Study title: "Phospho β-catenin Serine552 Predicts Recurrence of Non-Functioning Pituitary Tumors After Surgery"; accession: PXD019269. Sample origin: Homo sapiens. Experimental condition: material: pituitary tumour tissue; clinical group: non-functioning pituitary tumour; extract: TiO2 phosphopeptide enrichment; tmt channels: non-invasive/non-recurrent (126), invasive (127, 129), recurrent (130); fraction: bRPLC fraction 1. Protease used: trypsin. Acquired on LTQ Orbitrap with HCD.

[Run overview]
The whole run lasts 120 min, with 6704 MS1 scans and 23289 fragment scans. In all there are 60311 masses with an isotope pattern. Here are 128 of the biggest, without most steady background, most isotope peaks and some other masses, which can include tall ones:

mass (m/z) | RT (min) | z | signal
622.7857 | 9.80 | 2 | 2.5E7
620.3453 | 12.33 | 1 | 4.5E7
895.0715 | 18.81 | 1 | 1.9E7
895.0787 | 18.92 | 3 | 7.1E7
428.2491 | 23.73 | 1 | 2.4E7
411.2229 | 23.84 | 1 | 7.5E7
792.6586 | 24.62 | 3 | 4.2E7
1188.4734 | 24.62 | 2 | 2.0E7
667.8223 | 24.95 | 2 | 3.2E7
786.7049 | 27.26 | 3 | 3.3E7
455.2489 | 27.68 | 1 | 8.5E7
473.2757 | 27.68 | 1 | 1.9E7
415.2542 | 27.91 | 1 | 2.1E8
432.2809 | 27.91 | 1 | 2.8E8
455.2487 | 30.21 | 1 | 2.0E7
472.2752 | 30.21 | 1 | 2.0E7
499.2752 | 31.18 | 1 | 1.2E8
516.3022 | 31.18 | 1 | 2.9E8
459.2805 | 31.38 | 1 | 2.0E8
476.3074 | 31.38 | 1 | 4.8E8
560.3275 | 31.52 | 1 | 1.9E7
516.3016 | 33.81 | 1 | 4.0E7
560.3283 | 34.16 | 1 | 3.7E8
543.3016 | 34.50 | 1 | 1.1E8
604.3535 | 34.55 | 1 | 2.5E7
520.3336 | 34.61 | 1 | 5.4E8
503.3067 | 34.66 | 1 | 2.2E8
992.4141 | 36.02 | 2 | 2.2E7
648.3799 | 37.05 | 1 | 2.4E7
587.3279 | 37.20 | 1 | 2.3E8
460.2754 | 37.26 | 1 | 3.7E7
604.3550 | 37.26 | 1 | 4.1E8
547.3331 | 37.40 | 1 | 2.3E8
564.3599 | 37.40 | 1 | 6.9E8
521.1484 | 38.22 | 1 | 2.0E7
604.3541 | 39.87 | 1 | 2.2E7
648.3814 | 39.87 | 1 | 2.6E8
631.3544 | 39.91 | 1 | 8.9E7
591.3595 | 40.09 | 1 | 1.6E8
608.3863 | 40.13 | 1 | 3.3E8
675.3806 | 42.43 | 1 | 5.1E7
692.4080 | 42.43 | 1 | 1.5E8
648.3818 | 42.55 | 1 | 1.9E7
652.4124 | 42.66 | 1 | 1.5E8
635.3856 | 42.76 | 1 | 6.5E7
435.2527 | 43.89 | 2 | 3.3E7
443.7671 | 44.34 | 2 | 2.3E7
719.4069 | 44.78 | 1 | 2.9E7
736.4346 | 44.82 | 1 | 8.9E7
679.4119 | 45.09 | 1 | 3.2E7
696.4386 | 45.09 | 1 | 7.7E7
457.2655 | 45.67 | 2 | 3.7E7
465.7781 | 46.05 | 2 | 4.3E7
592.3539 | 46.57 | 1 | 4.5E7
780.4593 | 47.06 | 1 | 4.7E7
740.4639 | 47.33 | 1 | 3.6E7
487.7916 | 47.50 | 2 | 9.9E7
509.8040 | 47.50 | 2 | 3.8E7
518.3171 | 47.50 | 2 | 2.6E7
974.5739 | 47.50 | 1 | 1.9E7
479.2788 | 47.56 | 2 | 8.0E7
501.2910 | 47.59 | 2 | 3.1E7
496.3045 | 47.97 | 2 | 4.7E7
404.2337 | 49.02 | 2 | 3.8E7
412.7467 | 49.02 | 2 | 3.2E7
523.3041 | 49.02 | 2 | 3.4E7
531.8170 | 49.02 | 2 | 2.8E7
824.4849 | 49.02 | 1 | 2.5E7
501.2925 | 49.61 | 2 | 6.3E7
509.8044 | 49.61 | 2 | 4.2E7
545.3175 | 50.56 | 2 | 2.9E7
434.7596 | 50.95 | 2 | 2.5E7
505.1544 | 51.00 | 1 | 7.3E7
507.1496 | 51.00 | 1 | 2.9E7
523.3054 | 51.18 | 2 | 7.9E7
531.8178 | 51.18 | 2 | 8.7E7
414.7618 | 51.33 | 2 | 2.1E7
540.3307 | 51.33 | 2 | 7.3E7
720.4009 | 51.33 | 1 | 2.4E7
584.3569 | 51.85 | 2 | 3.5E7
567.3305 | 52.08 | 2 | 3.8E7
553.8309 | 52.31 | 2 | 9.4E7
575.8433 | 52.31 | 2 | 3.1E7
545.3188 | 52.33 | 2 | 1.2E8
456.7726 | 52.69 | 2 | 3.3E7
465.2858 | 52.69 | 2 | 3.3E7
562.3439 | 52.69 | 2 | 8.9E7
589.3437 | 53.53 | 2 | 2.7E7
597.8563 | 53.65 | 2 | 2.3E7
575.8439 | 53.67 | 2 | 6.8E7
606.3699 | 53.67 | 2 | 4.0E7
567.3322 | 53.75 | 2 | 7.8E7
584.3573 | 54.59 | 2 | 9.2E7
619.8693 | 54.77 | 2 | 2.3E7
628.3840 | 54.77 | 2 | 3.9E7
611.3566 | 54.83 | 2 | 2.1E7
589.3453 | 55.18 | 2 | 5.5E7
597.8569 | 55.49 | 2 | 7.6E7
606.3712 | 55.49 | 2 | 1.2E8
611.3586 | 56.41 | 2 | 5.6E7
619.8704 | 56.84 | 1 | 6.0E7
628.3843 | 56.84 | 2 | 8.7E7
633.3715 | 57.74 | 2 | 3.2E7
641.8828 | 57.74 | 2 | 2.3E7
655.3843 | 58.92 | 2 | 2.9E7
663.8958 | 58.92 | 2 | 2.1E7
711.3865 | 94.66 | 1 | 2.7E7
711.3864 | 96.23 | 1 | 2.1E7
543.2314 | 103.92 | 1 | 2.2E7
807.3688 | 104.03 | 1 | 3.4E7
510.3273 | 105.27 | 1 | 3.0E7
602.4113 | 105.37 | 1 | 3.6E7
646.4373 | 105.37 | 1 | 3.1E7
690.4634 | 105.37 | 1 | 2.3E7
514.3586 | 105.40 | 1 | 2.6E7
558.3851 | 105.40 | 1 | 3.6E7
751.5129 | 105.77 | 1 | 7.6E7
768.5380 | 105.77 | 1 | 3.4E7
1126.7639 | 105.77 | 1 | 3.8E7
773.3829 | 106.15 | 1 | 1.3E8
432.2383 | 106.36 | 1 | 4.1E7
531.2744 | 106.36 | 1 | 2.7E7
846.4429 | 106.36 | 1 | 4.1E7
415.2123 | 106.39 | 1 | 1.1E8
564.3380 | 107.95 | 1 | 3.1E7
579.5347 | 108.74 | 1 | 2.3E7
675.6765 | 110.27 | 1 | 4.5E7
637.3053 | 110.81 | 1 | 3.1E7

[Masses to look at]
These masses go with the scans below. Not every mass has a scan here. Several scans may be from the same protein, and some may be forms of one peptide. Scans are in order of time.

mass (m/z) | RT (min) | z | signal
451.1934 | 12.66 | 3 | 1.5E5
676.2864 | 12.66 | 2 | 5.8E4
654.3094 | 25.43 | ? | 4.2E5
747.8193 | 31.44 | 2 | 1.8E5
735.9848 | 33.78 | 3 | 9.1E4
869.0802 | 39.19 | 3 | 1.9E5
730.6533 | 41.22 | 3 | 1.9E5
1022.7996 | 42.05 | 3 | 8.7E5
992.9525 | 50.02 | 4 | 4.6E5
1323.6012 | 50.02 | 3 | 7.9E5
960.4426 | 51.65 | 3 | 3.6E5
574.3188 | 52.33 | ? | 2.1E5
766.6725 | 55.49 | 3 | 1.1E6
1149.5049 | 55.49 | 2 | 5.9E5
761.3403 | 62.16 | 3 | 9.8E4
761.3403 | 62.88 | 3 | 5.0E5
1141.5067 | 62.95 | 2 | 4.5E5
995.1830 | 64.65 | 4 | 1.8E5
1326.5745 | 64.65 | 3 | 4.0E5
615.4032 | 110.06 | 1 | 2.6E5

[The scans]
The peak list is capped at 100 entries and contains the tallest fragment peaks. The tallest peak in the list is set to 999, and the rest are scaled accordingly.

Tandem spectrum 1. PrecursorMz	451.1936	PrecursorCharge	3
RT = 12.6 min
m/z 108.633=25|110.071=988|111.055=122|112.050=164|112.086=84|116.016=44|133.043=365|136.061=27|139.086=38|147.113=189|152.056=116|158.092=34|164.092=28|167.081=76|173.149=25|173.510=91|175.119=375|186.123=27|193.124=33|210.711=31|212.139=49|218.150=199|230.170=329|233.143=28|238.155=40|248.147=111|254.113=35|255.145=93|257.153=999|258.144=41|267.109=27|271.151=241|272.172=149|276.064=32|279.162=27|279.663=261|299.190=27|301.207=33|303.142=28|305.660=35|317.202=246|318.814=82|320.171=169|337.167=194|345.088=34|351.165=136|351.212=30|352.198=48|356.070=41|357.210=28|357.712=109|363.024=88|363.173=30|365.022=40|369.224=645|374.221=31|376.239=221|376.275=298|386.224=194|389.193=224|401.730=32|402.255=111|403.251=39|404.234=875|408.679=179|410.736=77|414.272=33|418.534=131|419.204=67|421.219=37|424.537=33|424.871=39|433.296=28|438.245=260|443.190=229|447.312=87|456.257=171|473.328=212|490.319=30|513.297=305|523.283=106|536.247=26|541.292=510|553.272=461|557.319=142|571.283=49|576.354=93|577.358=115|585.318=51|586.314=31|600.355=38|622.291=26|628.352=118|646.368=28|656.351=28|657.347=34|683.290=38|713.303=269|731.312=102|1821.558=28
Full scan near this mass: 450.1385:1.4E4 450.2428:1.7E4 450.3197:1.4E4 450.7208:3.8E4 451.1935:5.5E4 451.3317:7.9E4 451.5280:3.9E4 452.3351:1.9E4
Likeliest peptide: (tmt)-SSHC(cam)DS(ph)PPR (99%)
Source protein: BCL2/adenovirus E1B 19 kDa protein-interacting protein 3 (BNIP3, Q12983)
Fragment ions: Imm-H (110.071), b2 (404.234), y3 (369.224), b3 (541.292), y5-H3PO4 (553.272), y1 (175.119), Imm-C(cam) (133.043), whole tag (230.170), a3 (513.297), y6-H3PO4 (713.303), y4-H3PO4 (438.245), b1 (317.202), b3^2 (271.151), b6-H3PO4^2 (443.190), a2 (376.239), b2-H2O (386.224), b5^2 (408.679), y2 (272.172), b4^2 (351.165), parent-H3PO4^3 (418.534), b3-H2O (523.283), y2-NH3 (255.145), Imm-R-NH3 (112.086), y3-NH3 (352.198), y1-NH3 (158.092), int(C(cam)D) (276.064), y3-H2O (351.212)

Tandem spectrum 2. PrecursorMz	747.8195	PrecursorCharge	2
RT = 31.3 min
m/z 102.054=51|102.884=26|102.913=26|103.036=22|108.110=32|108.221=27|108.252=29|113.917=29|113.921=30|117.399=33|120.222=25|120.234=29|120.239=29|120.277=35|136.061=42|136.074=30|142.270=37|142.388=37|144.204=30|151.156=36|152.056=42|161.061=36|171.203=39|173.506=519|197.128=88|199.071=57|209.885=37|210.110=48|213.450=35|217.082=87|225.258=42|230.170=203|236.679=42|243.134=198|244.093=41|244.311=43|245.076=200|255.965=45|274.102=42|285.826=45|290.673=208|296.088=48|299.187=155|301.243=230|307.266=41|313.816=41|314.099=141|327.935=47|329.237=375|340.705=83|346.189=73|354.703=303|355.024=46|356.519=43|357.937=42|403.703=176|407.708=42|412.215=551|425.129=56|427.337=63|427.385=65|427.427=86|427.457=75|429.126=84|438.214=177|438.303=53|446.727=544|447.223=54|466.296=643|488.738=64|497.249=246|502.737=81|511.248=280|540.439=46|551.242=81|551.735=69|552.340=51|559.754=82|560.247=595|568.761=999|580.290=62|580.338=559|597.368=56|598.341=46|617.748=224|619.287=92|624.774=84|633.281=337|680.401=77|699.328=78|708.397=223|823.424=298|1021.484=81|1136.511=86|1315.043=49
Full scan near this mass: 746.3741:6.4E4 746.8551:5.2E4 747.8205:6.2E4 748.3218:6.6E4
Likeliest peptide: (tmt)-VHNQDS(ph)EDEL (99%)
Source protein: BBSome complex assembly protein BBS10 (BBS10, Q8TAM1)
Fragment ions: b8-H3PO4^2 (568.761), b2 (466.296), b3 (580.338), b5^2 (412.215), b6-H3PO4^2 (446.727), b1 (329.237), b9-H3PO4^2 (633.281), b5 (823.424), b7-H3PO4^2 (511.248), a1 (301.243), b8^2 (617.748), b4 (708.397), whole tag (230.170), int(ED) (245.076), y2-H2O (243.134), b5-NH3^2 (403.703), int(ED-CO) (217.082), b8-H3PO4 (1136.511), b7-H3PO4 (1021.484), a4 (680.401), a2 (438.303), a3 (552.340), Imm-E (102.054), int(QD) (244.093)

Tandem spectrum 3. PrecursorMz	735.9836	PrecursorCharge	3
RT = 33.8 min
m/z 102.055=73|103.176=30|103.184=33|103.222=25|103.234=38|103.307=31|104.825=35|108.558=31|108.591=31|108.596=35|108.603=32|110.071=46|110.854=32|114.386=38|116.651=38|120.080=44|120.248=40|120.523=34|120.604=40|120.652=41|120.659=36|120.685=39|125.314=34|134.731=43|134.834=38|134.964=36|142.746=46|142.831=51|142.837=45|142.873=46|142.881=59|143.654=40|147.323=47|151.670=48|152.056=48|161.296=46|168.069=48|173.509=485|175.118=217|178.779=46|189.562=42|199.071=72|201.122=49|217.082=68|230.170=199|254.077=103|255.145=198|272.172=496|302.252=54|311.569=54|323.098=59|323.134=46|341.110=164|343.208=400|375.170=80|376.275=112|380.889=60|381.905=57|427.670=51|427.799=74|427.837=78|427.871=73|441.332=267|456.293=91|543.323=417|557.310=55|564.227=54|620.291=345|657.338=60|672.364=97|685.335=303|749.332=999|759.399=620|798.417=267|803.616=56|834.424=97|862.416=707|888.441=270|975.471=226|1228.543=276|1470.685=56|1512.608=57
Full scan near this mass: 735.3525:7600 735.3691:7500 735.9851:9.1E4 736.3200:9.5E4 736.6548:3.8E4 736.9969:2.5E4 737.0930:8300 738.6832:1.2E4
Likeliest peptide: (tmt)-M(ox)NEEISS(ph)DSESESLAPR (70%) / (tmt)-M(ox)NEEIS(ph)SDSESESLAPR (30%)
The fragments leave the site open.
Source protein: U3 small nucleolar RNA-interacting protein 2 (RRP9, O43818)
Fragment ions, assuming the first: b4 (749.332), b5 (862.416), y7 (759.399), y2 (272.172), y5 (543.323), y3 (343.208), b3 (620.291), b4-CH4SO (685.335), y8 (888.441), b5-CH4SO (798.417), y9 (975.471), y1 (175.118), whole tag (230.170), y2-NH3 (255.145), a5 (834.424), y6 (672.364), y4 (456.293), Imm-E (102.055), int(SE-H2O) (199.071), int(SE) (217.082), int(IS) (201.122)

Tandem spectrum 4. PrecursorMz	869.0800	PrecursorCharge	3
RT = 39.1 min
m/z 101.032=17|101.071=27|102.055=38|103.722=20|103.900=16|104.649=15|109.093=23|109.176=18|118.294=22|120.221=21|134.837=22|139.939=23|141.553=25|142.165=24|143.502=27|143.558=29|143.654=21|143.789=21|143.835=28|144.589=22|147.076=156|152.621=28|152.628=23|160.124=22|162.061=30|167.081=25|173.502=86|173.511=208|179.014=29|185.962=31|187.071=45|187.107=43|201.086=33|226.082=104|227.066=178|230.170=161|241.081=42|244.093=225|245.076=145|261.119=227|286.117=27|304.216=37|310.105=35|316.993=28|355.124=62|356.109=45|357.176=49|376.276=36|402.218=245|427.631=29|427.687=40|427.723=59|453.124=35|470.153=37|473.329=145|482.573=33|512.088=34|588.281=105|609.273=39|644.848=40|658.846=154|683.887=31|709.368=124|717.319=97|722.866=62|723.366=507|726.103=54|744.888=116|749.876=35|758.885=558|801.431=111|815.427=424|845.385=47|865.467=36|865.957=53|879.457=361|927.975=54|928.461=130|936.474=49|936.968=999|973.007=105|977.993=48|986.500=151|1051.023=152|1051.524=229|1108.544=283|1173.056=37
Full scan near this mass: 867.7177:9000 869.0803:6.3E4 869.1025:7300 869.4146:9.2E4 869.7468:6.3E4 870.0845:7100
Likeliest peptide: (tmt)-GDGEEQNK(tmt)EALQDVEDENQ (99%)
Source protein: 14-3-3 protein epsilon (YWHAE, P62258)
Fragment ions: b13^2 (936.968), b10^2 (758.885), b9^2 (723.366), b11^2 (815.427), b12^2 (879.457), b16^2 (1108.544), b2 (402.218), b15^2 iso1 (1051.524), y2 (261.119), y2-NH3 (244.093), int(ED-H2O) (227.066), whole tag (230.170), y1 (147.076), b8^2 (658.846), b15^2 (1051.023), b14^2 (986.500), int(ED) (245.076), b13-NH3^2 (928.461), b4 (588.281), b5 (717.319), int(LQD) (357.176), b14-NH3^2 (977.993), b6 (845.385), int(GE) (187.071), Imm-E (102.055), b17^2 (1173.056), b10-H2O^2 (749.876), int(EA) (201.086), Imm-Q (101.071)

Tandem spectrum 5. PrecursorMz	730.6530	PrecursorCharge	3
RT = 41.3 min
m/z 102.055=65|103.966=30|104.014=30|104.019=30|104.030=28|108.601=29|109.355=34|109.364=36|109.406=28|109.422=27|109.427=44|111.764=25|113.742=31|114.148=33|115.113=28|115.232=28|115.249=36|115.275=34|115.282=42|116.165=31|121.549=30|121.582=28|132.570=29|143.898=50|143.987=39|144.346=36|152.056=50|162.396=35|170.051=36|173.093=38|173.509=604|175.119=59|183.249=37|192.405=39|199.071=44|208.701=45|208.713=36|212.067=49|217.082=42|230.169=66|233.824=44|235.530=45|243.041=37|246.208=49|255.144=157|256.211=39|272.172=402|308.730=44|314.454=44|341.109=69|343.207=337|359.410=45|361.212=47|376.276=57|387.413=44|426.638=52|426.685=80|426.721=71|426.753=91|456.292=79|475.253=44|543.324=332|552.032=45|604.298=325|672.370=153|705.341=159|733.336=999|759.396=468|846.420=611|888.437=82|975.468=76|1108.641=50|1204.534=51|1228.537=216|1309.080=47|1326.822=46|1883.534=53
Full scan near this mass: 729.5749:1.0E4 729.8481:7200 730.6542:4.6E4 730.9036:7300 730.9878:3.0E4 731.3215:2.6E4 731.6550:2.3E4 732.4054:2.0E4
Likeliest peptide: (tmt)-MNEEISS(ph)DSESESLAPR (75%) / (tmt)-MNEEIS(ph)SDSESESLAPR (20%)
The fragments leave the site open.
Source protein: U3 small nucleolar RNA-interacting protein 2 (RRP9, O43818)
Fragment ions, assuming the first: b4 (733.336), b5 (846.420), y7 (759.396), y2 (272.172), y3 (343.207), y5 (543.324), b3 (604.298), a4 (705.341), y2-NH3 (255.144), y6 (672.370), y8 (888.437), y4 (456.292), y9 (975.468), whole tag (230.169), Imm-E (102.055), y1 (175.119), b9-H3PO4 (1204.534), b1 (361.212), b2 (475.253), int(SE-H2O) (199.071), int(SE) (217.082)

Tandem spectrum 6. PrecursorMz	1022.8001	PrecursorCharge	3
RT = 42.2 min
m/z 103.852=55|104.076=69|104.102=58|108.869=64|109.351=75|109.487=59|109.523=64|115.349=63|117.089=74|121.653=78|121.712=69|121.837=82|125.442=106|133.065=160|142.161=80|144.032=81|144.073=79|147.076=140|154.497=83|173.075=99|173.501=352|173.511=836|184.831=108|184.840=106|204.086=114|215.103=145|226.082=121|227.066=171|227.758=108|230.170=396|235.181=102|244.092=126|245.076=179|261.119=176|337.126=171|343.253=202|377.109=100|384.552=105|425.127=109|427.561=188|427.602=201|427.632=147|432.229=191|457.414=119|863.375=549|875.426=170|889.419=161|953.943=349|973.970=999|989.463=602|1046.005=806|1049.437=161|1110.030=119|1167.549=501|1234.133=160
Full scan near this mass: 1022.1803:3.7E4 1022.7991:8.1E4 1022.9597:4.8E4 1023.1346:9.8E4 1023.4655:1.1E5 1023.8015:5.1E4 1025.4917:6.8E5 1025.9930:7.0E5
Compared with scan 4, the neutral mass is about 461.16 Da heavier. Shared peaks include that scan's y1 and y2. Shifted by that mass, divided by the ion's charge: scan 4's b2 to 863.375 (b6 here), b4 to 1049.437 (b8 here), b8^2 to 889.419 (b12^2 here), b9^2 to 953.943 (b13^2 here), b10^2 to 989.463 (b14^2 here).
Likeliest peptide: (tmt)-SDMQGDGEEQNK(tmt)EALQDVEDENQ (99%)
Source protein: 14-3-3 protein epsilon (YWHAE, P62258)
Fragment ions: b15^2 (1046.005), b14^2 (989.463), b6 (863.375), b17^2 (1167.549), whole tag (230.170), b13^2 (953.943), b2 (432.229), y2 (261.119), b12^2 (889.419), b8 (1049.437), y1 (147.076), y2-NH3 (244.092), b16^2 (1110.030)

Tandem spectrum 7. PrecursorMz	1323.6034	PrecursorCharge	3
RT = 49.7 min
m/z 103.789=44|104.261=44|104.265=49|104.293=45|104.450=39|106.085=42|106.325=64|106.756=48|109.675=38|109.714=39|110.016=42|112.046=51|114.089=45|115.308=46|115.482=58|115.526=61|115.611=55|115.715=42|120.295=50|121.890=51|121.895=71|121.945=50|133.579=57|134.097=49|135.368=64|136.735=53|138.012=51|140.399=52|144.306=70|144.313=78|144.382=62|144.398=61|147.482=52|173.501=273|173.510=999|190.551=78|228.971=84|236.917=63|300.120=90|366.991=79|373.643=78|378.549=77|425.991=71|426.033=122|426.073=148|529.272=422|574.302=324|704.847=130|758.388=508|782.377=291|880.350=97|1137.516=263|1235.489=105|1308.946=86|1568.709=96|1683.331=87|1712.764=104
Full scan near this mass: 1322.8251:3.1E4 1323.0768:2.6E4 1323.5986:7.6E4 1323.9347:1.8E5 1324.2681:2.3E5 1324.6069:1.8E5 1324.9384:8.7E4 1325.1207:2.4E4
Likeliest peptide: (tmt)-ESQPSPPAQEAGYSTLAQSYPSDLPEEPSS(ph)PQER (55%) / (tmt)-ESQPSPPAQEAGYSTLAQSYPSDLPEEPS(ph)SPQER (5%)
The fragments leave the site open.
Source protein: Microtubule-associated protein 2 (MAP2, P11137), if the peptide is right
Fragment ions, assuming the first: b5 (758.388), y4 (529.272), b3 (574.302), y7-H3PO4 (782.377), y10-H3PO4 (1137.516), y10 (1235.489), y15-H3PO4 (1712.764), y7 (880.350), int(PSD) (300.120)

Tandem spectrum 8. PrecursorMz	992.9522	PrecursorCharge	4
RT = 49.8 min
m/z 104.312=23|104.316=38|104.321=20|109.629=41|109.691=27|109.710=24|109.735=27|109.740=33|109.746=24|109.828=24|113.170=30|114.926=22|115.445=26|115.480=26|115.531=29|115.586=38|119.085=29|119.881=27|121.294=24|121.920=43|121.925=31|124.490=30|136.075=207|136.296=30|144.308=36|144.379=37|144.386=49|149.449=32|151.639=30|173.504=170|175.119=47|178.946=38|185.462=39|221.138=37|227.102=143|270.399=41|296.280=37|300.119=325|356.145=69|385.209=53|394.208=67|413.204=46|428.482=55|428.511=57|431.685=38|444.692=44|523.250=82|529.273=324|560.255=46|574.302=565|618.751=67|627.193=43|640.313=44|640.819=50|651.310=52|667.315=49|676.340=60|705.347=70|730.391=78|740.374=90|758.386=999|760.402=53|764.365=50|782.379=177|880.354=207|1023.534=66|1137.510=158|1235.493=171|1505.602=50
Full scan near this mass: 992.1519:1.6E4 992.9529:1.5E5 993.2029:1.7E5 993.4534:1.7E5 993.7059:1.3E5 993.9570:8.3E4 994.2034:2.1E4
Likeliest peptide: (tmt)-ESQPSPPAQEAGYSTLAQSYPSDLPEEPSS(ph)PQER (50%) / (tmt)-ESQPSPPAQEAGYSTLAQSYPSDLPEEPS(ph)SPQER (10%)
The fragments leave the site open.
Source protein: Microtubule-associated protein 2 (MAP2, P11137), if the peptide is right
Fragment ions, assuming the first: b5 (758.386), b3 (574.302), int(PSD) (300.119), y4 (529.273), Imm-Y (136.075), y7 (880.354), y7-H3PO4 (782.379), y10 (1235.493), y10-H3PO4 (1137.510), int(PE) (227.102), b5-H2O (740.374), int(PPAQE) (523.250), a5 (730.391), int(PEE) (356.145), int(PPAQ) (394.208), b8 (1023.534), y1 (175.119), int(PSDL) (413.204)

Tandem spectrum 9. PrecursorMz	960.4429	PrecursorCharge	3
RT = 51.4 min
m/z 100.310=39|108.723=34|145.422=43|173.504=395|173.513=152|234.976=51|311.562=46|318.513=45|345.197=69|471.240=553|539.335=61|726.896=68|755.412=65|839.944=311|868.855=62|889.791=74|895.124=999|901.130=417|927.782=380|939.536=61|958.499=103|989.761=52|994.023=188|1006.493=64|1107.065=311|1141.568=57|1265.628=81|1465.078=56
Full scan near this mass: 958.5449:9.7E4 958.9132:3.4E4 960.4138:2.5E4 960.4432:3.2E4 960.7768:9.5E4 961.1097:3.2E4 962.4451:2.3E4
Likeliest peptide: (tmt)-DGS(ph)PEAPAS(ph)PEREEVALSEYK(tmt) (90%)
Source protein: Microtubule-associated protein 2 (MAP2, P11137)
Fragment ions: b3-H3PO4 (471.240), parent-H3PO4^3 (927.782), y18-H3PO4^2 (1107.065), y12^2 (839.944), y16-H3PO4^2 (994.023), y15-H3PO4^2 (958.499), b1 (345.197), y10^2 (726.896), y4 (755.412), y6 (939.536), y2 (539.335)

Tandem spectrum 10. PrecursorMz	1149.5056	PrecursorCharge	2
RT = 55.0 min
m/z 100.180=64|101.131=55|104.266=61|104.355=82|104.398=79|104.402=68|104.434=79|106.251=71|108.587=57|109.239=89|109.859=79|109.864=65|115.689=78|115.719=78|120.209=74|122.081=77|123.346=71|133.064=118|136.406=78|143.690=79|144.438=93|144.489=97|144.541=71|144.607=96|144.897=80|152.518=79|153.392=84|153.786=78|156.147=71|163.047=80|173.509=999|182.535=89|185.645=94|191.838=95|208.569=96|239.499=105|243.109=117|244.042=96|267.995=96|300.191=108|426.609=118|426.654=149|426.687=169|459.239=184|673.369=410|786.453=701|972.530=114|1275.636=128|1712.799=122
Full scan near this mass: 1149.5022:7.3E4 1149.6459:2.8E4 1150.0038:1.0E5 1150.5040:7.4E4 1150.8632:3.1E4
Likeliest peptide: (tmt)-DNLTLWTSDM(ox)QGDGEEQN (75%)
Source protein: 14-3-3 protein epsilon (YWHAE, P62258), if the peptide is right
Fragment ions: b5 (786.453), b4 (673.369), b2 (459.239), b9 (1275.636), y2-H2O (243.109), b6 (972.530)

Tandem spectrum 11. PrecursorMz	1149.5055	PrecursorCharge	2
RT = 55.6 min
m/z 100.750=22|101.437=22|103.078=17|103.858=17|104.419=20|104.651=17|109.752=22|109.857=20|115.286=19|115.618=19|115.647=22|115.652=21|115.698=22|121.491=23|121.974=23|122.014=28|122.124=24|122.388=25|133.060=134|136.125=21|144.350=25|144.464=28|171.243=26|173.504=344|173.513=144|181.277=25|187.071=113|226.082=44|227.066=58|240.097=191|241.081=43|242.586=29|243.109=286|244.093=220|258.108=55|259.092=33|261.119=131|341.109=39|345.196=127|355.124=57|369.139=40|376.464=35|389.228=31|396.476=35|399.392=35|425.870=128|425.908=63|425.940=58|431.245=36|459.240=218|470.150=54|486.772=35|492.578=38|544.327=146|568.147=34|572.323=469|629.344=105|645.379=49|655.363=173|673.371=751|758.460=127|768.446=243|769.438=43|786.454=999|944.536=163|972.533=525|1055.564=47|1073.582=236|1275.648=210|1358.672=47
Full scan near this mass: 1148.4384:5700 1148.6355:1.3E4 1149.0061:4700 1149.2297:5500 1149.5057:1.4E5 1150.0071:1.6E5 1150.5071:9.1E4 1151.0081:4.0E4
Likeliest peptide: (tmt)-DNLTLWTSDM(ox)QGDGEEQN (99%)
Source protein: 14-3-3 protein epsilon (YWHAE, P62258)
Fragment ions: b5 (786.454), b4 (673.371), b6 (972.533), b3 (572.323), y2-H2O (243.109), b5-H2O (768.446), b7 (1073.582), y2-NH3 (244.093), b2 (459.240), b9 (1275.648), int(EQ-H2O) (240.097), b4-H2O (655.363), a6 (944.536), a3 (544.327), y1 (133.060), y2 (261.119), a5 (758.460), b1 (345.196), int(GE) (187.071), int(EQ) (258.108), a4 (645.379), b7-H2O (1055.564), b10-CH4SO (1358.672), int(EE-H2O) (241.081), a2 (431.245), int(EE) (259.092)

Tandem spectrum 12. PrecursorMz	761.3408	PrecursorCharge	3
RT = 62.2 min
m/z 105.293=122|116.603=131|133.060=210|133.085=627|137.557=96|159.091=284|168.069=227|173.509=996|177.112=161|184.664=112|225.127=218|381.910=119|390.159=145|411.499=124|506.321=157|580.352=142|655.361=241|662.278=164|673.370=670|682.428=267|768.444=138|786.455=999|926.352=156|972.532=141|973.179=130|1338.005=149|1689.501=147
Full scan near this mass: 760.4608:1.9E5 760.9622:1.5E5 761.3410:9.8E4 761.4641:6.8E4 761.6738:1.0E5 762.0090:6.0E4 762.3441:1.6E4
Against scan 11, the neutral mass is about 16.00 Da lighter. The peaks in common include that scan's b4, b5, b6 and y1.
Likeliest peptide: (tmt)-DNLTLWTSDMQGDGEEQN (90%)
Source protein: 14-3-3 protein epsilon (YWHAE, P62258)
Fragment ions: b5 (786.455), b4 (673.370), Imm-W (159.091), b4-H2O (655.361), y1 (133.060), y3 (390.159), b6 (972.532), b5-H2O (768.444)

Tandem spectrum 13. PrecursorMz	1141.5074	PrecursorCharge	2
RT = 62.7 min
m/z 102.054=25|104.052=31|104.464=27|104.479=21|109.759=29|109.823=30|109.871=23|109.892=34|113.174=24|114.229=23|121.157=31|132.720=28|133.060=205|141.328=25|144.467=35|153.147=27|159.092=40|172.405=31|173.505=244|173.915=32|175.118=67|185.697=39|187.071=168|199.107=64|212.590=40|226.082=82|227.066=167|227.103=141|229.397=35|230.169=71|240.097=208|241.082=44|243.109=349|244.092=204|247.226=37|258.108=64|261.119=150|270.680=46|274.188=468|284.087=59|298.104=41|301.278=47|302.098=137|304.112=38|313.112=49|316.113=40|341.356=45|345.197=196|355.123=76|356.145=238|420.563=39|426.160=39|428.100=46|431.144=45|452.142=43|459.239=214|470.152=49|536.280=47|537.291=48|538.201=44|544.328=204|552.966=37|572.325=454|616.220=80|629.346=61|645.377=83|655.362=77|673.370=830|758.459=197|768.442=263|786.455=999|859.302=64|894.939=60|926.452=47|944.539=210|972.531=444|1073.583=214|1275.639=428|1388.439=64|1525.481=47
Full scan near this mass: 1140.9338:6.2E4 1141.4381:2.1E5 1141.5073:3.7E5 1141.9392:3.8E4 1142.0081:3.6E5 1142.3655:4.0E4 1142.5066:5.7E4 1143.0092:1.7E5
The same neutral mass as scan 12, at another charge. Shared peaks include scan 12's b4, b5, b6 and y1.
Likeliest peptide: (tmt)-DNLTLWTSDMQGDGEEQN (99%)
Source protein: 14-3-3 protein epsilon (YWHAE, P62258)
Fragment ions: b5 (786.455), b4 (673.370), b3 (572.325), b6 (972.531), b9 (1275.639), y2-H2O (243.109), b5-H2O (768.442), b7 (1073.583), b2 (459.239), a6 (944.539), int(EQ-H2O) (240.097), y1 (133.060), a3 (544.328), y2-NH3 (244.092), a5 (758.459), b1 (345.197), int(GE) (187.071), y2 (261.119), int(DGE) (302.098), a4 (645.377), b4-H2O (655.362), whole tag (230.169), y8-NH3 (859.302), int(EQ) (258.108), int(DGE-H2O) (284.087), int(DGEE) (431.144), int(GEE-H2O) (298.104), int(GEE) (316.113), Imm-W (159.092), int(TSD) (304.112), Imm-M (104.052), Imm-E (102.054)

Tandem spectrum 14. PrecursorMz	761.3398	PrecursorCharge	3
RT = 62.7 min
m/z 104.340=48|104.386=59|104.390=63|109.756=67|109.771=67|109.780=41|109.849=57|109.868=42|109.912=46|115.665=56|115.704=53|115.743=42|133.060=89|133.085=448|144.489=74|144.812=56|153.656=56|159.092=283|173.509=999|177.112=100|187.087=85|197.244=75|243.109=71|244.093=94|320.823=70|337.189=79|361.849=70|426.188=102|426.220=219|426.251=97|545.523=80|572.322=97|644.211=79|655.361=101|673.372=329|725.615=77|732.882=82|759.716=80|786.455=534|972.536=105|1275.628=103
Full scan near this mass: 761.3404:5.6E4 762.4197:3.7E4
Same neutral mass as scan 13, at another charge and at about the same time. The peaks in common include that scan's b3, b4, b5, b6, b9 and y1.
Likeliest peptide: (tmt)-DNLTLWTSDMQGDGEEQN (90%)
Source protein: 14-3-3 protein epsilon (YWHAE, P62258)
Fragment ions: b5 (786.455), b4 (673.372), Imm-W (159.092), b6 (972.536), b9 (1275.628), b4-H2O (655.361), b3 (572.322), y2-NH3 (244.093), y1 (133.060), y2-H2O (243.109)

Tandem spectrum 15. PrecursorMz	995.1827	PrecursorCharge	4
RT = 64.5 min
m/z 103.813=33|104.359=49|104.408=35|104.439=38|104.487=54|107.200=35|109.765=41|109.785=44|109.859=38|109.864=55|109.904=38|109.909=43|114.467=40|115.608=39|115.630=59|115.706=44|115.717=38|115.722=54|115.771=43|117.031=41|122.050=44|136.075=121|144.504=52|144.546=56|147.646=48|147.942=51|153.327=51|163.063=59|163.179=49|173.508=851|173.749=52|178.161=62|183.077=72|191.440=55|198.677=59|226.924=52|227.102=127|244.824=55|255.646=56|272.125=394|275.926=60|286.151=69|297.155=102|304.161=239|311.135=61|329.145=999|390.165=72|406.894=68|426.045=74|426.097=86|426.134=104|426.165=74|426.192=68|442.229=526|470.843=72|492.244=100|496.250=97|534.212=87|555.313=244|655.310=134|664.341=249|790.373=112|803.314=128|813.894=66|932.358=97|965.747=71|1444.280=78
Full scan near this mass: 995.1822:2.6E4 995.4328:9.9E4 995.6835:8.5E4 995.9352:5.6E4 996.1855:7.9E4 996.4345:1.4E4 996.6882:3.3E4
Likeliest peptide: (ac)-SAAGLLAPAPAQAGAPPAPEYYPEEDEELES(ph)AEDDER (55%)
Source protein: Sin3 histone deacetylase corepressor complex component SDS3 (SUDS3, Q9H7L9), if the peptide is right
Fragment ions: b4 (329.145), b5 (442.229), b3 (272.125), b6 (555.313), y2 (304.161), int(PPAPEY) (655.310), y7-H3PO4 (803.314), int(PE) (227.102), Imm-Y (136.075), int(PAQ) (297.155), int(PPAPE) (492.244), int(PAQAGA) (496.250), y8-H3PO4 (932.358), y4 (534.212), int(PEY) (390.165), b2-H2O (183.077), y2-H2O (286.151), b4-H2O (311.135)

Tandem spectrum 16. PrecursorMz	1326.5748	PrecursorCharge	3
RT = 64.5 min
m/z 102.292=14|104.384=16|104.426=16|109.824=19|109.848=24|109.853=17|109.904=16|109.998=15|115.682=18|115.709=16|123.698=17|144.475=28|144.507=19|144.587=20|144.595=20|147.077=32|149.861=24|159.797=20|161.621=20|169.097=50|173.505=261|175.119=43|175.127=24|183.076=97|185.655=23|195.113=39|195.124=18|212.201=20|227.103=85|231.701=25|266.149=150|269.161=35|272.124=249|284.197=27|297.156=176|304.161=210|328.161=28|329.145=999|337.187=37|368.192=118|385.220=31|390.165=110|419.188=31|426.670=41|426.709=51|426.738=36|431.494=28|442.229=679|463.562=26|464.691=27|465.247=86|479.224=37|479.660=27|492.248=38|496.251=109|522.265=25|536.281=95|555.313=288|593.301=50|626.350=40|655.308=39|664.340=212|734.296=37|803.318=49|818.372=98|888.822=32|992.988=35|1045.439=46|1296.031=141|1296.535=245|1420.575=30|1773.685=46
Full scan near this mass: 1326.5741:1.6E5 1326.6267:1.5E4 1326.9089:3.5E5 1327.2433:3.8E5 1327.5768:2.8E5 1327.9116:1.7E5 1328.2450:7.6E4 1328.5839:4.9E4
Likeliest peptide: (ac)-SAAGLLAPAPAQAGAPPAPEYYPEEDEELES(ph)AEDDER (90%)
Source protein: Sin3 histone deacetylase corepressor complex component SDS3 (SUDS3, Q9H7L9)
Fragment ions: b4 (329.145), b5 (442.229), b6 (555.313), b3 (272.124), y22-H3PO4^2 iso1 (1296.535), y2 (304.161), int(PAQ) (297.156), int(PAP) (266.149), y22-H3PO4^2 (1296.031), int(APAQ) (368.192), int(PEY) (390.165), int(PAQAGA) (496.251), b2-H2O (183.076), int(PAPAQA) (536.281), int(PAPAQ) (465.247), int(PE) (227.103), int(AP) (169.097), y7-H3PO4 (803.318), y15-H3PO4 (1773.685), y9-H3PO4 (1045.439), y1 (175.119), b7 (626.350), int(PP) (195.113), int(PPAPEY) (655.308), int(PPAPE) (492.248), int(APAP) (337.187), y6 (734.296), y3 (419.188), int(AQAG) (328.161), int(GLL) (284.197)

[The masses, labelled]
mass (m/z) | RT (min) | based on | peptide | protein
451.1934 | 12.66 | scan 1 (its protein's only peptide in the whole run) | (tmt)-SSHC(cam)DS(ph)PPR | BNIP3 (rests on one peptide)
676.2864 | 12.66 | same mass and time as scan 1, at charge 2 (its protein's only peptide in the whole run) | (tmt)-SSHC(cam)DS(ph)PPR | BNIP3 (rests on one peptide)
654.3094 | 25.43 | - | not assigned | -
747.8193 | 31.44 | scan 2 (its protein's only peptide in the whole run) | (tmt)-VHNQDS(ph)EDEL | BBS10 (rests on one peptide)
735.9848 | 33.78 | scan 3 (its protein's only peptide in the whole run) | (tmt)-M(ox)NEEISS(ph)DSESESLAPR (site uncertain) | RRP9 (rests on one peptide)
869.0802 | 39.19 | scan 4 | (tmt)-GDGEEQNK(tmt)EALQDVEDENQ | YWHAE
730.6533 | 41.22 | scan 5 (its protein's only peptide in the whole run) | (tmt)-MNEEISS(ph)DSESESLAPR (site uncertain) | RRP9 (rests on one peptide)
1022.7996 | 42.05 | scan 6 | (tmt)-SDMQGDGEEQNK(tmt)EALQDVEDENQ | YWHAE
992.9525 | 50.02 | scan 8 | (tmt)-ESQPSPPAQEAGYSTLAQSYPSDLPEEPSS(ph)PQER (uncertain) | MAP2, if the peptide is right
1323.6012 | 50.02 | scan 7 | (tmt)-ESQPSPPAQEAGYSTLAQSYPSDLPEEPSS(ph)PQER (uncertain) | MAP2, if the peptide is right
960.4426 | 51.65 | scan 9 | (tmt)-DGS(ph)PEAPAS(ph)PEREEVALSEYK(tmt) | MAP2
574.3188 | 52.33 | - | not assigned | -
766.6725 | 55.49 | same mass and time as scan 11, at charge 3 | (tmt)-DNLTLWTSDM(ox)QGDGEEQN | YWHAE
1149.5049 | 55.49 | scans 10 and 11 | (tmt)-DNLTLWTSDM(ox)QGDGEEQN | YWHAE
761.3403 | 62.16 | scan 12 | (tmt)-DNLTLWTSDMQGDGEEQN | YWHAE
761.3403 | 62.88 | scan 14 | (tmt)-DNLTLWTSDMQGDGEEQN | YWHAE
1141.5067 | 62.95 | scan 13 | (tmt)-DNLTLWTSDMQGDGEEQN | YWHAE
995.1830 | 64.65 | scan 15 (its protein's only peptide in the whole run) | (ac)-SAAGLLAPAPAQAGAPPAPEYYPEEDEELES(ph)AEDDER (uncertain) | SUDS3, if the peptide is right (rests on one peptide)
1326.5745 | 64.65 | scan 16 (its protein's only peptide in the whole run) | (ac)-SAAGLLAPAPAQAGAPPAPEYYPEEDEELES(ph)AEDDER | SUDS3 (rests on one peptide)
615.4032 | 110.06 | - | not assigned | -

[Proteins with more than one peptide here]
- Scans 4, 6, 11, 12, 13 and 14: 3 peptides of 14-3-3 protein epsilon (YWHAE, P62258). These scans cover residues 226-255 of its 255 residues. Scan 10 may belong here too.